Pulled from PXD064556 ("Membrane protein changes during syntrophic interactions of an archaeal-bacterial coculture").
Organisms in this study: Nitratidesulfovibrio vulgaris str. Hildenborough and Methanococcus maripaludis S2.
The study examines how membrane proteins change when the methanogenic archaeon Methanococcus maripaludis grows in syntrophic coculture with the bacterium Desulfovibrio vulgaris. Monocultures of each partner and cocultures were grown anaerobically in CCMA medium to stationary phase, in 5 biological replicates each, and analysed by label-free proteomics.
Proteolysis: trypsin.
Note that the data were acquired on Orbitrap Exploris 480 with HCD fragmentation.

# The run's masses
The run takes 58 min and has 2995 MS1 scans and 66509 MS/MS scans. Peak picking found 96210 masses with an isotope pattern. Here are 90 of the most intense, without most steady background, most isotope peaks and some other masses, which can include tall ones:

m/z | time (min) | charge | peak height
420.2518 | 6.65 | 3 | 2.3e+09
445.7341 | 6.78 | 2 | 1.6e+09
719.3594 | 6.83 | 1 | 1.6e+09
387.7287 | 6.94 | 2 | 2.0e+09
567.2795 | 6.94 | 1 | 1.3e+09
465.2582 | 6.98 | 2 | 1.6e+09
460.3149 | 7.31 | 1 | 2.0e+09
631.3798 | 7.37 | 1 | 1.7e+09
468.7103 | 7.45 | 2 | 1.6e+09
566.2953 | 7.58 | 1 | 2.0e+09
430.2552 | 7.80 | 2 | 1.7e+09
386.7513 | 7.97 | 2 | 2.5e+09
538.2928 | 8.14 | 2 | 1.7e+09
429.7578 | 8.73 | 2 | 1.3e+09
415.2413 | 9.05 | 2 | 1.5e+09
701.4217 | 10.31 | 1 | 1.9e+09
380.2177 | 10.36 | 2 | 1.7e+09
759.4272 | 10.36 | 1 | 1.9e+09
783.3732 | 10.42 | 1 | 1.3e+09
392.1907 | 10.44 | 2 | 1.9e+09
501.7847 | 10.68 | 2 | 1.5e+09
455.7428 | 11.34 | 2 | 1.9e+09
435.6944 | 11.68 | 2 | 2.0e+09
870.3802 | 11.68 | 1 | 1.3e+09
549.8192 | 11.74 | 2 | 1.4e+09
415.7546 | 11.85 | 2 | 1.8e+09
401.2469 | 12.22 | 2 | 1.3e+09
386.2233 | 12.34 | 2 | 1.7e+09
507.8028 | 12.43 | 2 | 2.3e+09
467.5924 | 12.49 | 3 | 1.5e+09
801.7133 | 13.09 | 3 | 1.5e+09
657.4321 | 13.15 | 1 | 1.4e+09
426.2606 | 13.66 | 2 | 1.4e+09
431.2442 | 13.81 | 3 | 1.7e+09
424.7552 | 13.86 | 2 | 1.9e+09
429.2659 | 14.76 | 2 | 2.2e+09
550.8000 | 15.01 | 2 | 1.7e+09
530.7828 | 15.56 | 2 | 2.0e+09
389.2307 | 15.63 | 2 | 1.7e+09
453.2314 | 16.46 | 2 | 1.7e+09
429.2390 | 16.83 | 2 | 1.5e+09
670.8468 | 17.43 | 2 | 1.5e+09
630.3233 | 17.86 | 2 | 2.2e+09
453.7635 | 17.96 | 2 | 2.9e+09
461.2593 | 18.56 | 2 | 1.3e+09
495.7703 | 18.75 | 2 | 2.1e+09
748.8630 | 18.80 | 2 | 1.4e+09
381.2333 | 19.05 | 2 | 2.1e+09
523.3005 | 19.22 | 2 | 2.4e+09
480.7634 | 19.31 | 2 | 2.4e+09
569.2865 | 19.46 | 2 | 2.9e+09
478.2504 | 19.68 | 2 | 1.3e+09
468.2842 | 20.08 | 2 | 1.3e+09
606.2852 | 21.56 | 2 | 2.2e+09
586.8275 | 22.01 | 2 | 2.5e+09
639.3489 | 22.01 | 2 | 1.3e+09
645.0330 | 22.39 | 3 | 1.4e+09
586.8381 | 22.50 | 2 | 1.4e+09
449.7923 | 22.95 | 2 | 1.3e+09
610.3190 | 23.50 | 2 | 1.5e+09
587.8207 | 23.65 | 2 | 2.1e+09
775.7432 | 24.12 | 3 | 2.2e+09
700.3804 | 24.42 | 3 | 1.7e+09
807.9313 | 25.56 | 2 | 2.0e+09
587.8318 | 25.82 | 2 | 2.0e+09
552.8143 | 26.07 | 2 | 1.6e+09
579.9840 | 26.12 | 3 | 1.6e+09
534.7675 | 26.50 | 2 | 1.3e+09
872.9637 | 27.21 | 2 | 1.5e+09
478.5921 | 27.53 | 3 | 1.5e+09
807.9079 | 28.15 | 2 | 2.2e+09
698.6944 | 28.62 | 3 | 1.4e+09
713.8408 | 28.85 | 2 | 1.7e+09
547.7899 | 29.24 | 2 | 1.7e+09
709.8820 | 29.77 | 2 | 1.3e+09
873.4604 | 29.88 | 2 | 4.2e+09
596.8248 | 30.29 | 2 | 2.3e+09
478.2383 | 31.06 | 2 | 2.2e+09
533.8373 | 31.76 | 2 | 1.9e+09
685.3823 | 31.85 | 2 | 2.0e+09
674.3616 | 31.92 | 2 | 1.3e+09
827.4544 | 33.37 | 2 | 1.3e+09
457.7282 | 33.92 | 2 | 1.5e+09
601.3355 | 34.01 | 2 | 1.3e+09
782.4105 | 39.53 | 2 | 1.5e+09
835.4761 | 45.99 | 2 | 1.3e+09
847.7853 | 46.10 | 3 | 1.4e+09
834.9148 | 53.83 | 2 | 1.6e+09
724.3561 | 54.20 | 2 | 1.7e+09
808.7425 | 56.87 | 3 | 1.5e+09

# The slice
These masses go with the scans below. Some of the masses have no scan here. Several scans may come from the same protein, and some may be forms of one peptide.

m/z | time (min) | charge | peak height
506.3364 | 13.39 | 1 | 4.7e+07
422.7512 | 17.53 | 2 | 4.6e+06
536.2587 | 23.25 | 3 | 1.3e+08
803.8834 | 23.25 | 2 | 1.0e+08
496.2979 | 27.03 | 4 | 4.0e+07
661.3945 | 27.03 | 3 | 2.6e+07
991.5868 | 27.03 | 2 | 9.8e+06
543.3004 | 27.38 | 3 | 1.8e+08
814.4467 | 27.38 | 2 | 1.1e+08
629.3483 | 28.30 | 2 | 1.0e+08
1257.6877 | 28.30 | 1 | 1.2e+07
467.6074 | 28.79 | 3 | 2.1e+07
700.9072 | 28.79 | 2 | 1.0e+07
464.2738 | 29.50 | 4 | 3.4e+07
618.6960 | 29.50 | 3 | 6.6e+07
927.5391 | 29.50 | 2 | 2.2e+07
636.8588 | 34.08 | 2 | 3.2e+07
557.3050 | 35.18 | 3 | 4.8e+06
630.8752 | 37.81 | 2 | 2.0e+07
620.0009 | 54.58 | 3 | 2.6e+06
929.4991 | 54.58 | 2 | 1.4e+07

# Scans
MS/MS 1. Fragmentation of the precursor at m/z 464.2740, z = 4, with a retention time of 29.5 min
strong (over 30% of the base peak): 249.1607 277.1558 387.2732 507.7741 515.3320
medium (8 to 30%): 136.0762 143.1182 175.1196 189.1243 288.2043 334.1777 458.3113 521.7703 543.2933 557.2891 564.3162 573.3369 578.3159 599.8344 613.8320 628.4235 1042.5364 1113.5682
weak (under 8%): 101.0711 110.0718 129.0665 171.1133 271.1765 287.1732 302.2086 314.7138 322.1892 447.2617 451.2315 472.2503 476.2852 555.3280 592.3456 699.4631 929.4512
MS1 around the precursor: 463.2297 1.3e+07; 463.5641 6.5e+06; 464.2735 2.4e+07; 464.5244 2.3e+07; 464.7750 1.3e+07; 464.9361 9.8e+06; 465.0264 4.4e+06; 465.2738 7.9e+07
Assignments:
internal GA-CO 101.0711
immonium H 110.0718
internal GA 129.0665
immonium Y 136.0762
internal GI-CO 143.1182
internal GI 171.1133
y1 175.1196
y2-NH3 271.1765
y2 288.2043
y6(2+) 314.7138
b3 322.1892
y3 387.2732
y4 458.3113
y5 515.3320
b10(2+) 521.7703
b11(2+) 578.3159
b12(2+) 613.8320
b9 929.4512
b10 1042.5364
Best hit: LAHSGKYDGIIALGAVIR - confident
From: 6,7-dimethyl-8-ribityllumazine synthase (ribH, P61940, Nitratidesulfovibrio vulgaris)

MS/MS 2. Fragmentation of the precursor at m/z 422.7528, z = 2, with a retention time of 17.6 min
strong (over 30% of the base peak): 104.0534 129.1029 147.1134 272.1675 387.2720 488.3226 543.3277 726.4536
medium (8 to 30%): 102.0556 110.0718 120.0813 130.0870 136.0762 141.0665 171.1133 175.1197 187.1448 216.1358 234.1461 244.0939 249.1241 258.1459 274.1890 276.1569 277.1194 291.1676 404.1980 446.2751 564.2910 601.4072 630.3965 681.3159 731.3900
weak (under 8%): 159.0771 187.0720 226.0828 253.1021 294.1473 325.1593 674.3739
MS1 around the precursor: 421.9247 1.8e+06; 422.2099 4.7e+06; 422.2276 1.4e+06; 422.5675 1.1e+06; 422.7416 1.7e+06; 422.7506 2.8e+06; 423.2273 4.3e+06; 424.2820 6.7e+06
Assignments:
a1 102.0556
y1 175.1197
b2-H2O 226.0828
b2 244.0939
y2 274.1890
y3 387.2720
y4 488.3226
y5 601.4072
Best hit: ENLTIVR - confident
From: 6,7-dimethyl-8-ribityllumazine synthase (ribH, P61940, Nitratidesulfovibrio vulgaris)

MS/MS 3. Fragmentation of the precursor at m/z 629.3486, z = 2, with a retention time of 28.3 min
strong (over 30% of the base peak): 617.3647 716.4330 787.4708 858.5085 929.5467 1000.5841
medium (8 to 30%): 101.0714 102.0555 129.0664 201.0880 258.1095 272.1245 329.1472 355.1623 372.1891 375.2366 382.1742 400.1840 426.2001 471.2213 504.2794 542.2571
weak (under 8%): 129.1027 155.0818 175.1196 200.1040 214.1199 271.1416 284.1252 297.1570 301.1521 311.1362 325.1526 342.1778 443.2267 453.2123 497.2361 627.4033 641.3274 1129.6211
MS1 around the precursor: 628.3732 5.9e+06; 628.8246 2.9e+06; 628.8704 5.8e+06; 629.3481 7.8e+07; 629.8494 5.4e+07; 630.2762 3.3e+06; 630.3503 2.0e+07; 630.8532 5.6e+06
Assignments:
a2 101.0714
immonium E 102.0555
b2 129.0664
y1 175.1196
internal AE 201.0880
internal AAA 214.1199
b3 258.1095
internal AEA 272.1245
a4 301.1521
b4-H2O 311.1362
b4 329.1472
a5 372.1891
y3 375.2366
b5-H2O 382.1742
b5 400.1840
a6 443.2267
b6-H2O 453.2123
b6 471.2213
y4 504.2794
b7 542.2571
y5 617.3647
b8 641.3274
y6 716.4330
y7 787.4708
y8 858.5085
y9 929.5467
y10 1000.5841
y11 1129.6211
Best hit: GAEAAAAVLETVR - confident
From: 6,7-dimethyl-8-ribityllumazine synthase (ribH, P61940, Nitratidesulfovibrio vulgaris)

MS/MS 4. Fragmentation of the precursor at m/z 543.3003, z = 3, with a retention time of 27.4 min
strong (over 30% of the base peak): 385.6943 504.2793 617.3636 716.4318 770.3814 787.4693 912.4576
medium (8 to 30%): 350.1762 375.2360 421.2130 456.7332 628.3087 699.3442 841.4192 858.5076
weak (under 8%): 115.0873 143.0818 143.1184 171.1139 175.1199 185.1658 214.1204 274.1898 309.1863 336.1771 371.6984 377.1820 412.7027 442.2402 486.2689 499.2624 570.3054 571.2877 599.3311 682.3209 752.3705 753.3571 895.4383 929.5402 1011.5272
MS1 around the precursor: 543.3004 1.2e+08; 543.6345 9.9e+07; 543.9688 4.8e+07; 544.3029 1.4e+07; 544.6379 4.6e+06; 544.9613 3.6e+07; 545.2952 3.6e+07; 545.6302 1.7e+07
Against scan 3, the neutral mass is about 370.20 Da heavier. Recurring here: that scan's y1, y3, y4, y5, y6, y7, y8 and y9. Shifted by that mass: that scan's b2 to 499.2624 (b6 here), b3 to 628.3087 (b7 here), b4 to 699.3442 (b8 here), b5 to 770.3814 (b9 here), b6 to 841.4192 (b10 here).
Assignments:
internal AA-CO 115.0873
internal AA 143.0818
internal AV-CO 143.1184
internal AV 171.1139
y1 175.1199
internal AAA 214.1204
y2 274.1898
y5(2+) 309.1863
b8(2+) 350.1762
y3 375.2360
b9-NH3(2+) 377.1820
b9(2+) 385.6943
b10-NH3(2+) 412.7027
b10(2+) 421.2130
b11(2+) 456.7332
y4-H2O 486.2689
b6 499.2624
y4 504.2793
y5 617.3636
b7 628.3087
b8-NH3 682.3209
b8 699.3442
y6 716.4318
b9-H2O 752.3705
b9-NH3 753.3571
b9 770.3814
y7 787.4693
b10 841.4192
y8 858.5076
b11-NH3 895.4383
b11 912.4576
y9 929.5402
b12 1011.5272
Best hit: AGNKGAEAAAAVLETVR - confident
From: 6,7-dimethyl-8-ribityllumazine synthase (ribH, P61940, Nitratidesulfovibrio vulgaris)

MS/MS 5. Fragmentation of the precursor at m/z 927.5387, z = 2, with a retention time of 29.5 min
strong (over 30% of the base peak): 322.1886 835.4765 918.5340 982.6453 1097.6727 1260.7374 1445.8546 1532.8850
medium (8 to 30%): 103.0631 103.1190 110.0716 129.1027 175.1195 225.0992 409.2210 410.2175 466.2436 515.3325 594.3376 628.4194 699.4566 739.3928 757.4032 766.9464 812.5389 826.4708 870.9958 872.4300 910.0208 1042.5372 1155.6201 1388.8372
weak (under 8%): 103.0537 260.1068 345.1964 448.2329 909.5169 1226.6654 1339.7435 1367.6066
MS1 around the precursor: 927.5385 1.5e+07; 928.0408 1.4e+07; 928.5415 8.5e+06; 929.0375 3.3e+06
The same neutral mass as scan 1, at another charge and at about the same time. Shared peaks include that scan's b3, b10, y1 and y5.
Assignments:
immonium H 110.0716
y1 175.1195
internal HS 225.0992
b3 322.1886
b4 409.2210
internal HSGK 410.2175
b5-H2O 448.2329
b5 466.2436
y5 515.3325
b6 594.3376
y6 628.4194
y7 699.4566
b7-H2O 739.3928
b7 757.4032
y15(2+) 766.9464
y8 812.5389
y16-H2O(2+) 826.4708
y16(2+) 835.4765
y17(2+) 870.9958
b8 872.4300
p-H2O(2+) 918.5340
y10 982.6453
b10 1042.5372
y11 1097.6727
b11 1155.6201
b12 1226.6654
y12 1260.7374
b13 1339.7435
y13 1388.8372
y14 1445.8546
y15 1532.8850
Best hit: LAHSGKYDGIIALGAVIR - confident
From: 6,7-dimethyl-8-ribityllumazine synthase (ribH, P61940, Nitratidesulfovibrio vulgaris)

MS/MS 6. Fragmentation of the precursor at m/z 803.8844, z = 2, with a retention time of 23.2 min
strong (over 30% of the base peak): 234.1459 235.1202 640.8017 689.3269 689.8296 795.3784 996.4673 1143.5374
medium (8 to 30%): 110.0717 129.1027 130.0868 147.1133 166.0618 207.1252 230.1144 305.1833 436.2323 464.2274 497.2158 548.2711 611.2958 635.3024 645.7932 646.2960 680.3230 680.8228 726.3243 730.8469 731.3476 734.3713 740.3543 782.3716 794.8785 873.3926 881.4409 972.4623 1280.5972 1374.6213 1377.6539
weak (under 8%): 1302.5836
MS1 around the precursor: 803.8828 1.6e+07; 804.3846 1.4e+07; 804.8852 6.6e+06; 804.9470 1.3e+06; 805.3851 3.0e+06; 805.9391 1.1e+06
Assignments:
immonium H 110.0717
y1-H2O 129.1027
y1-NH3 130.0868
y1 147.1133
internal PH-CO 207.1252
b3 230.1144
y2 234.1459
internal PH 235.1202
y3 305.1833
a5 436.2323
b5 464.2274
internal PHFD 497.2158
y5 548.2711
b6 611.2958
y6 635.3024
y11(2+) 640.8017
y12-H2O(2+) 680.3230
y12-H2O(2+) isotope 680.8228
y12(2+) 689.3269
y12(2+) isotope 689.8296
b7 726.3243
y13-H2O(2+) 730.8469
y13-H2O(2+) isotope 731.3476
y7 734.3713
p-H2O(2+) 794.8785
p-H2O(2+) isotope 795.3784
b8 873.3926
y8 881.4409
b9 972.4623
y9 996.4673
y10 1143.5374
y11 1280.5972
b12 1302.5836
y12 1377.6539
Best hit: GATPHFDFVSNEASK - confident
From: 6,7-dimethyl-8-ribityllumazine synthase (ribH, P61940, Nitratidesulfovibrio vulgaris)

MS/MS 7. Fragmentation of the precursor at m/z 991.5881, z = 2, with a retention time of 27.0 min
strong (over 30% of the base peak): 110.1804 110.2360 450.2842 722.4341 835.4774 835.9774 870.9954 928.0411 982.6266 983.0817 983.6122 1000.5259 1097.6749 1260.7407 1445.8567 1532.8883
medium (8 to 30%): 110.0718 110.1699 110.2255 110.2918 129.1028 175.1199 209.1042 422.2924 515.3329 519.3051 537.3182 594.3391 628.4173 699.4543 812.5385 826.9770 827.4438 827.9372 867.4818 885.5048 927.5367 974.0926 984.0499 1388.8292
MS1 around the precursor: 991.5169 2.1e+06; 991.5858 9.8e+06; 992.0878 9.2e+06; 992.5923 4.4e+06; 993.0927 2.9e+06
Against scan 1, this peptide measures about 128.09 Da heavier. Shared peaks include scan 1's y1 and y5. Shifted by that mass: that scan's b3 to 450.2842 (b4 here).
Assignments:
immonium H 110.0718
y1 175.1199
internal AH 209.1042
a4 422.2924
b4 450.2842
y5 515.3329
b5-H2O 519.3051
b5 537.3182
b6 594.3391
y6 628.4173
y7 699.4543
b7 722.4341
y8 812.5385
y16(2+) 835.4774
y16(2+) isotope 835.9774
b8-H2O 867.4818
y17(2+) 870.9954
b8 885.5048
y18(2+) 927.5367
y18(2+) isotope 928.0411
p-NH3(2+) 983.0817
b9 1000.5259
y11 1097.6749
y12 1260.7407
y13 1388.8292
y14 1445.8567
y15 1532.8883
Best hit: KLAHSGKYDGIIALGAVIR - confident
From: 6,7-dimethyl-8-ribityllumazine synthase (ribH, P61940, Nitratidesulfovibrio vulgaris)

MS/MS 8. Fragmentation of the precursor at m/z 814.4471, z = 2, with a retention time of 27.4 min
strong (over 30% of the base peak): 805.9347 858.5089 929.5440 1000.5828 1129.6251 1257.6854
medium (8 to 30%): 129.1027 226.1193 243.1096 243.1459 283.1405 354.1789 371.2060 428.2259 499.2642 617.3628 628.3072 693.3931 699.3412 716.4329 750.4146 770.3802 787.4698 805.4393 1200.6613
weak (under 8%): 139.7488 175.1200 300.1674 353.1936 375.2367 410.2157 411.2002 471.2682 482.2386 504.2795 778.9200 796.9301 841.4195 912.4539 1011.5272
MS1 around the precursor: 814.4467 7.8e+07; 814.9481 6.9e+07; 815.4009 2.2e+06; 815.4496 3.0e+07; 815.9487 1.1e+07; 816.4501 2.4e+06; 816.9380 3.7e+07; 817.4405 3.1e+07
Same neutral mass as scan 4, at another charge and at about the same time. The peaks in common include scan 4's y1, y3, y4, y5, y6, y7, y8 and y9.
Assignments:
y1 175.1200
b3 243.1096
internal NK 243.1459
internal GNK 300.1674
b4-H2O 353.1936
b4-NH3 354.1789
b4 371.2060
y3 375.2367
b5-H2O 410.2157
b5-NH3 411.2002
b5 428.2259
a6 471.2682
b6-NH3 482.2386
b6 499.2642
y4 504.2795
y5 617.3628
b7 628.3072
y14(2+) 693.3931
b8 699.3412
y6 716.4329
y15(2+) 750.4146
b9 770.3802
y16(2+) 778.9200
y7 787.4698
p-H2O(2+) 805.4393
p-NH3(2+) 805.9347
b10 841.4195
y8 858.5089
b11 912.4539
y9 929.5440
y10 1000.5828
b12 1011.5272
y11 1129.6251
y12 1200.6613
y13 1257.6854
Best hit: AGNKGAEAAAAVLETVR - confident
From: 6,7-dimethyl-8-ribityllumazine synthase (ribH, P61940, Nitratidesulfovibrio vulgaris)

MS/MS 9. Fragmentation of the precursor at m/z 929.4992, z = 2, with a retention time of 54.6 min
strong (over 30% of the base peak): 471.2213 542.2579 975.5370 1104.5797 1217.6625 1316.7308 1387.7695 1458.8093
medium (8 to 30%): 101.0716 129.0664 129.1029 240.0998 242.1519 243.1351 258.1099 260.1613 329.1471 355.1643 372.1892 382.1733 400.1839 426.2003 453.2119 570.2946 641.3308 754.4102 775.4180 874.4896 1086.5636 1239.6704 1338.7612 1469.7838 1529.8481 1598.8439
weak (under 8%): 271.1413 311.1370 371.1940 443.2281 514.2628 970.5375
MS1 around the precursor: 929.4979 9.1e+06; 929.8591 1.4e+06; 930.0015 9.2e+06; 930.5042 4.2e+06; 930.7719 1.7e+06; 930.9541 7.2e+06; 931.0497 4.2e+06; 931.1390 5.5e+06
Relative to scan 3, this peptide measures about 600.30 Da heavier. Recurring here: that scan's b2, b3, b4, b5, b6, b7 and b8. Moved by the same mass: that scan's y1 to 775.4180 (y6 here), y3 to 975.5370 (y8 here), y4 to 1104.5797 (y9 here), y5 to 1217.6625 (y10 here), y6 to 1316.7308 (y11 here).
Assignments:
a2 101.0716
b2 129.0664
b3-H2O 240.0998
y2-H2O 242.1519
y2-NH3 243.1351
b3 258.1099
y2 260.1613
b4-H2O 311.1370
b4 329.1471
y3-H2O 371.1940
a5 372.1892
b5-H2O 382.1733
b5 400.1839
a6 443.2281
b6-H2O 453.2119
b6 471.2213
a7 514.2628
b7 542.2579
b8 641.3308
b9 754.4102
y6 775.4180
y7 874.4896
y8 975.5370
y9-H2O 1086.5636
y9 1104.5797
y10 1217.6625
b13 1239.6704
y11 1316.7308
b14 1338.7612
y12 1387.7695
y13 1458.8093
b15 1469.7838
y14 1529.8481
b16 1598.8439
Best hit: GAEAAAAVLETVRVMEQL - confident
From: 6,7-dimethyl-8-ribityllumazine synthase (ribH, P61940, Nitratidesulfovibrio vulgaris)

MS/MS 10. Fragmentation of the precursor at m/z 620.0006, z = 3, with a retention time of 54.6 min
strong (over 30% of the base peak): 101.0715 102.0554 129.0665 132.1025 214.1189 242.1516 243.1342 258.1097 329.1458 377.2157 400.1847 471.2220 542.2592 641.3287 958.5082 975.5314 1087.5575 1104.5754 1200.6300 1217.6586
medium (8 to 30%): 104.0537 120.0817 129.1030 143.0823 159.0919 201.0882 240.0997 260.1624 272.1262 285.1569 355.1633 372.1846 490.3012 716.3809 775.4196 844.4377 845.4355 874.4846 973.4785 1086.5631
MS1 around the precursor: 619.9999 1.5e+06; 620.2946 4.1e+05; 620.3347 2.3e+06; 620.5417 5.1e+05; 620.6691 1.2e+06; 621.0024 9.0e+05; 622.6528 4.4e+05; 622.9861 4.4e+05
The same neutral mass as scan 9, at another charge and at about the same time. The peaks in common include that scan's b7, b8, y2, y6, y7, y8, y9 and y10.
Assignments:
a2 101.0715
immonium E 102.0554
immonium M 104.0537
b2 129.0665
y1 132.1025
internal AA 143.0823
internal AE 201.0882
internal AAA 214.1189
b3-H2O 240.0997
y2-H2O 242.1516
y2-NH3 243.1342
b3 258.1097
y2 260.1624
internal AEA 272.1262
internal AAAA 285.1569
b4 329.1458
b5 400.1847
b6 471.2220
b7 542.2592
b8 641.3287
y6 775.4196
y7 874.4846
y8-NH3 958.5082
y8 975.5314
y9-H2O 1086.5631
y9-NH3 1087.5575
y9 1104.5754
y10-NH3 1200.6300
y10 1217.6586
Best hit: GAEAAAAVLETVRVMEQL - confident
From: 6,7-dimethyl-8-ribityllumazine synthase (ribH, P61940, Nitratidesulfovibrio vulgaris)

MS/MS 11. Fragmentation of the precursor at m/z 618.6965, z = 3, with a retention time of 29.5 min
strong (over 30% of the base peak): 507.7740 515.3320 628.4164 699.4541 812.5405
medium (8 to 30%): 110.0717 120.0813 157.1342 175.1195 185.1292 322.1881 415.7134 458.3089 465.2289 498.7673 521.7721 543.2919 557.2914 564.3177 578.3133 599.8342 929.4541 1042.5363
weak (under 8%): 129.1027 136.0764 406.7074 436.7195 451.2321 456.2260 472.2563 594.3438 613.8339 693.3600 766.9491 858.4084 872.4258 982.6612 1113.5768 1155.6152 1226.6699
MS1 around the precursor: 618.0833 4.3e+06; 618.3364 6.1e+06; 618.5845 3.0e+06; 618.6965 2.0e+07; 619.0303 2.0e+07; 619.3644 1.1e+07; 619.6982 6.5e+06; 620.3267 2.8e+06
The same neutral mass as scan 1, in a different charge state and at about the same time. Shared peaks include that scan's b9, b10, b10(2+), b11(2+), b12(2+), y1, y4 and y5.
Assignments:
immonium H 110.0717
immonium Y 136.0764
a2 157.1342
y1 175.1195
b2 185.1292
b3 322.1881
b8(2+) 436.7195
b9-H2O(2+) 456.2260
y4 458.3089
b9(2+) 465.2289
y5 515.3320
b10(2+) 521.7721
b11(2+) 578.3133
b6 594.3438
b12(2+) 613.8339
y6 628.4164
y7 699.4541
y15(2+) 766.9491
y8 812.5405
b8 872.4258
b9 929.4541
b10 1042.5363
b11 1155.6152
b12 1226.6699
Best hit: LAHSGKYDGIIALGAVIR - confident
From: 6,7-dimethyl-8-ribityllumazine synthase (ribH, P61940, Nitratidesulfovibrio vulgaris)

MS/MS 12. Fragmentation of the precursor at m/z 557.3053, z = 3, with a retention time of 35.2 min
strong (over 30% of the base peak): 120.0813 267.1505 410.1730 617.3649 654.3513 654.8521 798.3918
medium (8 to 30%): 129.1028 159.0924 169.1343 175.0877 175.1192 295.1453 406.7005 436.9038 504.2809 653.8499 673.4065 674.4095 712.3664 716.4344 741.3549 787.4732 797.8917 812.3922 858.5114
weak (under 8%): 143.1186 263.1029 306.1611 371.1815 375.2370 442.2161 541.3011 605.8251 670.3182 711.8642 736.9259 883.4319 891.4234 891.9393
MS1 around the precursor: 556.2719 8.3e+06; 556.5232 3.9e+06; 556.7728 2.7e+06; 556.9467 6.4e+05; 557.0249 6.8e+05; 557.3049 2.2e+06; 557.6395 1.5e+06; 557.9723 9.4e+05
Assignments:
y1 175.1192
b8(2+) 371.1815
y3 375.2370
b9(2+) 406.7005
b10(2+) 442.2161
y4 504.2809
y5 617.3649
b7 670.3182
y6 716.4344
b8 741.3549
y7 787.4732
b9 812.3922
y8 858.5114
b10 883.4319
Best hit: [+42.0106]-AGNKGAEAAAAVLETVR - tentative / AGNK[+42.0106]GAEAAAAVLETVR - tentative
From: 6,7-dimethyl-8-ribityllumazine synthase (ribH, P61940, Nitratidesulfovibrio vulgaris)

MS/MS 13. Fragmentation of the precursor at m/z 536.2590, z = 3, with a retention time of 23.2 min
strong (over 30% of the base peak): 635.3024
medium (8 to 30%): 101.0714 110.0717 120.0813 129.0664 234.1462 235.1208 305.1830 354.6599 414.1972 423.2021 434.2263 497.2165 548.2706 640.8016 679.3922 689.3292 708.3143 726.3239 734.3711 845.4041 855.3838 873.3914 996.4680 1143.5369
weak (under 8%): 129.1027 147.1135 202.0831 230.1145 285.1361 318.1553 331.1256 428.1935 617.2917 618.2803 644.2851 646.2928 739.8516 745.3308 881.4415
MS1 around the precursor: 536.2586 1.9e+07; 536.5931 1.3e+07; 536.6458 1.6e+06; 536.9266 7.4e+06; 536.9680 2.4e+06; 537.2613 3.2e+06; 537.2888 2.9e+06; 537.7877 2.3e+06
The same neutral mass as scan 6, at another charge and at about the same time. The peaks in common include scan 6's y5, y6, y7, y8, y9, y10, y11(2+) and y12(2+).
Assignments:
a2 101.0714
immonium H 110.0717
immonium F 120.0813
b2 129.0664
y1-H2O 129.1027
y1 147.1135
internal SN 202.0831
b3 230.1145
y2 234.1462
internal PH 235.1208
internal HF 285.1361
y3 305.1830
y6(2+) 318.1553
internal SNE 331.1256
b7-H2O(2+) 354.6599
b8-H2O(2+) 428.1935
y4 434.2263
internal PHFD 497.2165
y5 548.2706
y6-H2O 617.2917
y6-NH3 618.2803
y6 635.3024
y11(2+) 640.8016
internal PHFDF 644.2851
y12(2+) 689.3292
b7-H2O 708.3143
b7 726.3239
y7 734.3711
y13(2+) 739.8516
b8-H2O 855.3838
b8 873.3914
y8 881.4415
y9 996.4680
y10 1143.5369
Best hit: GATPHFDFVSNEASK - confident
From: 6,7-dimethyl-8-ribityllumazine synthase (ribH, P61940, Nitratidesulfovibrio vulgaris)

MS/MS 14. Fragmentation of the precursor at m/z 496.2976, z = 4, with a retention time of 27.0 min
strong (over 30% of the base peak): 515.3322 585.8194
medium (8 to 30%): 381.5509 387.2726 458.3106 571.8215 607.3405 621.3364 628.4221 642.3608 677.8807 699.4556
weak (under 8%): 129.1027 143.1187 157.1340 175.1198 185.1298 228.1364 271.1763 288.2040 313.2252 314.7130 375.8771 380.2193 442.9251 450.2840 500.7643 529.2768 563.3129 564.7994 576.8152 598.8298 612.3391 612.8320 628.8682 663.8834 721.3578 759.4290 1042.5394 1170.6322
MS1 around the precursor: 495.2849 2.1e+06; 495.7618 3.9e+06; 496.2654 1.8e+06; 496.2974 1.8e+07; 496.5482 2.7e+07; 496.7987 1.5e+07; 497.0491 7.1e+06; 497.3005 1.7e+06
The same neutral mass as scan 7, at another charge and at about the same time. Shared peaks include that scan's b4, y1, y5, y6 and y7.
Assignments:
internal LA-CO 157.1340
y1 175.1198
internal LA 185.1298
internal GAV 228.1364
y2-NH3 271.1763
y2 288.2040
b3 313.2252
y6(2+) 314.7130
y3 387.2726
b4 450.2840
y4 458.3106
b9(2+) 500.7643
y5 515.3322
b10(2+) 529.2768
b11-H2O(2+) 576.8152
b11(2+) 585.8194
y6 628.4221
b12(2+) 642.3608
b13(2+) 677.8807
y7 699.4556
b11 1170.6322
Best hit: KLAHSGKYDGIIALGAVIR - confident
From: 6,7-dimethyl-8-ribityllumazine synthase (ribH, P61940, Nitratidesulfovibrio vulgaris)

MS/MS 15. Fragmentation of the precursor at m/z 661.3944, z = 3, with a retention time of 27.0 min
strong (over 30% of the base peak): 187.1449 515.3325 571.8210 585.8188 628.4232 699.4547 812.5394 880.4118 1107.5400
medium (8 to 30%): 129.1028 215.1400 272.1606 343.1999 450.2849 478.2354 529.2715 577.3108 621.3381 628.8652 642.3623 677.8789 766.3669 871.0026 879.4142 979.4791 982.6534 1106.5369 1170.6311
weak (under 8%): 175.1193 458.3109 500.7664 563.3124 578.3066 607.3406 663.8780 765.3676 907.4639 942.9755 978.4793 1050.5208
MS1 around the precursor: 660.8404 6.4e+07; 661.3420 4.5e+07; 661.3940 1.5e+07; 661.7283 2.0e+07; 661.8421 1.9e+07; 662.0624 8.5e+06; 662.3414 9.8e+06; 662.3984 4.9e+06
The same neutral mass as scan 14, at another charge and at about the same time. Recurring here: scan 14's b11(2+), b12(2+), b13(2+), y1, y4, y5, y6 and y7.
Assignments:
y1 175.1193
b4 450.2849
y4 458.3109
b9(2+) 500.7664
y5 515.3325
b6-NH3 577.3108
b11(2+) 585.8188
y6 628.4232
b12(2+) 642.3623
b13(2+) 677.8789
y7 699.4547
y8 812.5394
y17(2+) 871.0026
y10 982.6534
b11 1170.6311
Best hit: KLAHSGKYDGIIALGAVIR - confident
From: 6,7-dimethyl-8-ribityllumazine synthase (ribH, P61940, Nitratidesulfovibrio vulgaris)

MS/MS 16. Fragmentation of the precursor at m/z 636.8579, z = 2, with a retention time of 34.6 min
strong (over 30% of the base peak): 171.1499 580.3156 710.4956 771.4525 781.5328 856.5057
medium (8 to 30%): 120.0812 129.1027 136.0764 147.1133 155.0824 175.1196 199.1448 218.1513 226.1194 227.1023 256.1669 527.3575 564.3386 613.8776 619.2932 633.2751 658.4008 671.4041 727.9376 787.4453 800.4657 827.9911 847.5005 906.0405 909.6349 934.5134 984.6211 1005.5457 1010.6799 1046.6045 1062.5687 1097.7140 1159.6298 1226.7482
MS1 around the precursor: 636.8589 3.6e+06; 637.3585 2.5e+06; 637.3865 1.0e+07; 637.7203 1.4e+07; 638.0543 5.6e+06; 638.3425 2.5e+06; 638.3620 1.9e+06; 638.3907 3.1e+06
Assignments:
immonium F 120.0812
y1-H2O 129.1027
y1 147.1133
y2 218.1513
internal PGA 226.1194
y5 527.3575
y11(2+) 580.3156
internal PGAFEM 633.2751
y6 658.4008
y7 787.4453
y8 934.5134
y9 1005.5457
y10 1062.5687
y11 1159.6298
Best hit: IPGAFEMPLVAK - confident
From: 6,7-dimethyl-8-ribityllumazine synthase (ribH, P61940, Nitratidesulfovibrio vulgaris)
Probable second peptide in the scan: VVGLSLDESTKAPILVLR, charge 3, m/z 637.39; its peaks: y1 175.1196, b2 199.1448, b3 256.1669, y6 710.4956, y7 781.5328, y8 909.6349, y9 1010.6799, y10 1097.7140, y11 1226.7482

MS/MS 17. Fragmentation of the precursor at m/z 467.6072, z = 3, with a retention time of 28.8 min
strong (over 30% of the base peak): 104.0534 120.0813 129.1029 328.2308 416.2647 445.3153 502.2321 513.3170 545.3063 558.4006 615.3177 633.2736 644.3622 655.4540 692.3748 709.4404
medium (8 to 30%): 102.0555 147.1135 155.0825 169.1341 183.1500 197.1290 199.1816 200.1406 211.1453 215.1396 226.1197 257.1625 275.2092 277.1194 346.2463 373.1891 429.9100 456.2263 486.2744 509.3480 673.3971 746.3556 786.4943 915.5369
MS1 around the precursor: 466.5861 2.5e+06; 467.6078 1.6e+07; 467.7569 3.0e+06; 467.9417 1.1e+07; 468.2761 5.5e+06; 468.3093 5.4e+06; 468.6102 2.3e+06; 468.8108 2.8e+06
Relative to scan 16, this peptide measures about 128.10 Da heavier. Shared peaks include that scan's y1. Moved by the same mass, divided by the ion's charge: scan 16's y2 to 346.2463 (y3 here), y5 to 655.4540 (y6 here), y6 to 786.4943 (y7 here), y7 to 915.5369 (y8 here), y11(2+) to 644.3622 (y12(2+) here).
Assignments:
immonium E 102.0555
immonium M 104.0534
immonium F 120.0813
y1-H2O 129.1029
y1 147.1135
internal PG 155.0825
a2 183.1500
internal AK 200.1406
b2 211.1453
internal PGA 226.1197
y2 275.2092
internal FE 277.1194
y6(2+) 328.2308
y3 346.2463
internal PGAF 373.1891
y12(3+) 429.9100
y4 445.3153
b5 486.2744
internal PGAFE 502.2321
internal PLVAK 509.3480
y5 558.4006
b6 615.3177
internal PGAFEM 633.2736
y12(2+) 644.3622
y6 655.4540
b7 746.3556
y7 786.4943
y8 915.5369
Best hit: IPGAFEMPLVAKK - confident
From: 6,7-dimethyl-8-ribityllumazine synthase (ribH, P61940, Nitratidesulfovibrio vulgaris)

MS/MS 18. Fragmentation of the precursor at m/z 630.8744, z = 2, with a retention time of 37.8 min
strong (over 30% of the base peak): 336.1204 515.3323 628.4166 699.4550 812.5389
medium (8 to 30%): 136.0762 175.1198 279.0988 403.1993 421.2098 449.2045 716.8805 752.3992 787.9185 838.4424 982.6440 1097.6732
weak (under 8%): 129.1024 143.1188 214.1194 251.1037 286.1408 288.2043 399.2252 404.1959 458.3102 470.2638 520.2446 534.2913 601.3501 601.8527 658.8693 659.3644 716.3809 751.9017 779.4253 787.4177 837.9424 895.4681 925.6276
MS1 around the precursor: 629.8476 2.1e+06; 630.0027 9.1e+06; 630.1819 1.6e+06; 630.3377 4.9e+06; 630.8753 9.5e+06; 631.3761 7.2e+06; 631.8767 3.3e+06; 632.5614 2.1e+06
Against scan 5, this peptide measures about 593.33 Da lighter. Recurring here: that scan's y1, y5, y6, y7, y8, y10 and y11. Shifted by that mass: scan 5's b8 to 279.0988 (b2 here), b10 to 449.2045 (b4 here).
Assignments:
immonium Y 136.0762
y1 175.1198
a2 251.1037
b2 279.0988
internal DGI 286.1408
y2 288.2043
b3 336.1204
internal DGII 399.2252
a4 421.2098
b4 449.2045
y4 458.3102
y5 515.3323
y6 628.4166
y7 699.4550
y8 812.5389
y9 925.6276
y10 982.6440
y11 1097.6732
Best hit: YDGIIALGAVIR - confident
From: 6,7-dimethyl-8-ribityllumazine synthase (ribH, P61940, Nitratidesulfovibrio vulgaris)

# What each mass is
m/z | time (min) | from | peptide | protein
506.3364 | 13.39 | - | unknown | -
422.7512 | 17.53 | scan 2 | ENLTIVR | ribH
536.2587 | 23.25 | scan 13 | GATPHFDFVSNEASK | ribH
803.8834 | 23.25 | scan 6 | GATPHFDFVSNEASK | ribH
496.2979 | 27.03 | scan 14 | KLAHSGKYDGIIALGAVIR | ribH
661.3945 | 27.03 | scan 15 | KLAHSGKYDGIIALGAVIR | ribH
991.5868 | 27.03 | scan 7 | KLAHSGKYDGIIALGAVIR | ribH
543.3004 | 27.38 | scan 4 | AGNKGAEAAAAVLETVR | ribH
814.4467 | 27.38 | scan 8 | AGNKGAEAAAAVLETVR | ribH
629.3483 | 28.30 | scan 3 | GAEAAAAVLETVR | ribH
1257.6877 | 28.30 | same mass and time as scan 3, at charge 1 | GAEAAAAVLETVR | ribH
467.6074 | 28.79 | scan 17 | IPGAFEMPLVAKK | ribH
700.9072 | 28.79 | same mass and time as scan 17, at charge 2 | IPGAFEMPLVAKK | ribH
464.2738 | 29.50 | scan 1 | LAHSGKYDGIIALGAVIR | ribH
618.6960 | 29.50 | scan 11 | LAHSGKYDGIIALGAVIR | ribH
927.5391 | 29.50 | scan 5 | LAHSGKYDGIIALGAVIR | ribH
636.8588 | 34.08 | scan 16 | IPGAFEMPLVAK | ribH
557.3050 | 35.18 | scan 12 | [+42.0106]-AGNKGAEAAAAVLETVR (site uncertain) | ribH
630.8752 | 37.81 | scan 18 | YDGIIALGAVIR | ribH
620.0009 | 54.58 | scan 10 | GAEAAAAVLETVRVMEQL | ribH
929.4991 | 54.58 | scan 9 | GAEAAAAVLETVRVMEQL | ribH

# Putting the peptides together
- Scans 1, 2, 3, 4, 5, 6, 7, 8, 9, 10, 11, 12, 13, 14, 15, 16, 17 and 18: 10 peptides of 6,7-dimethyl-8-ribityllumazine synthase (ribH, P61940, Nitratidesulfovibrio vulgaris). These scans cover residues 49-101 and 135-156 of its 156 residues.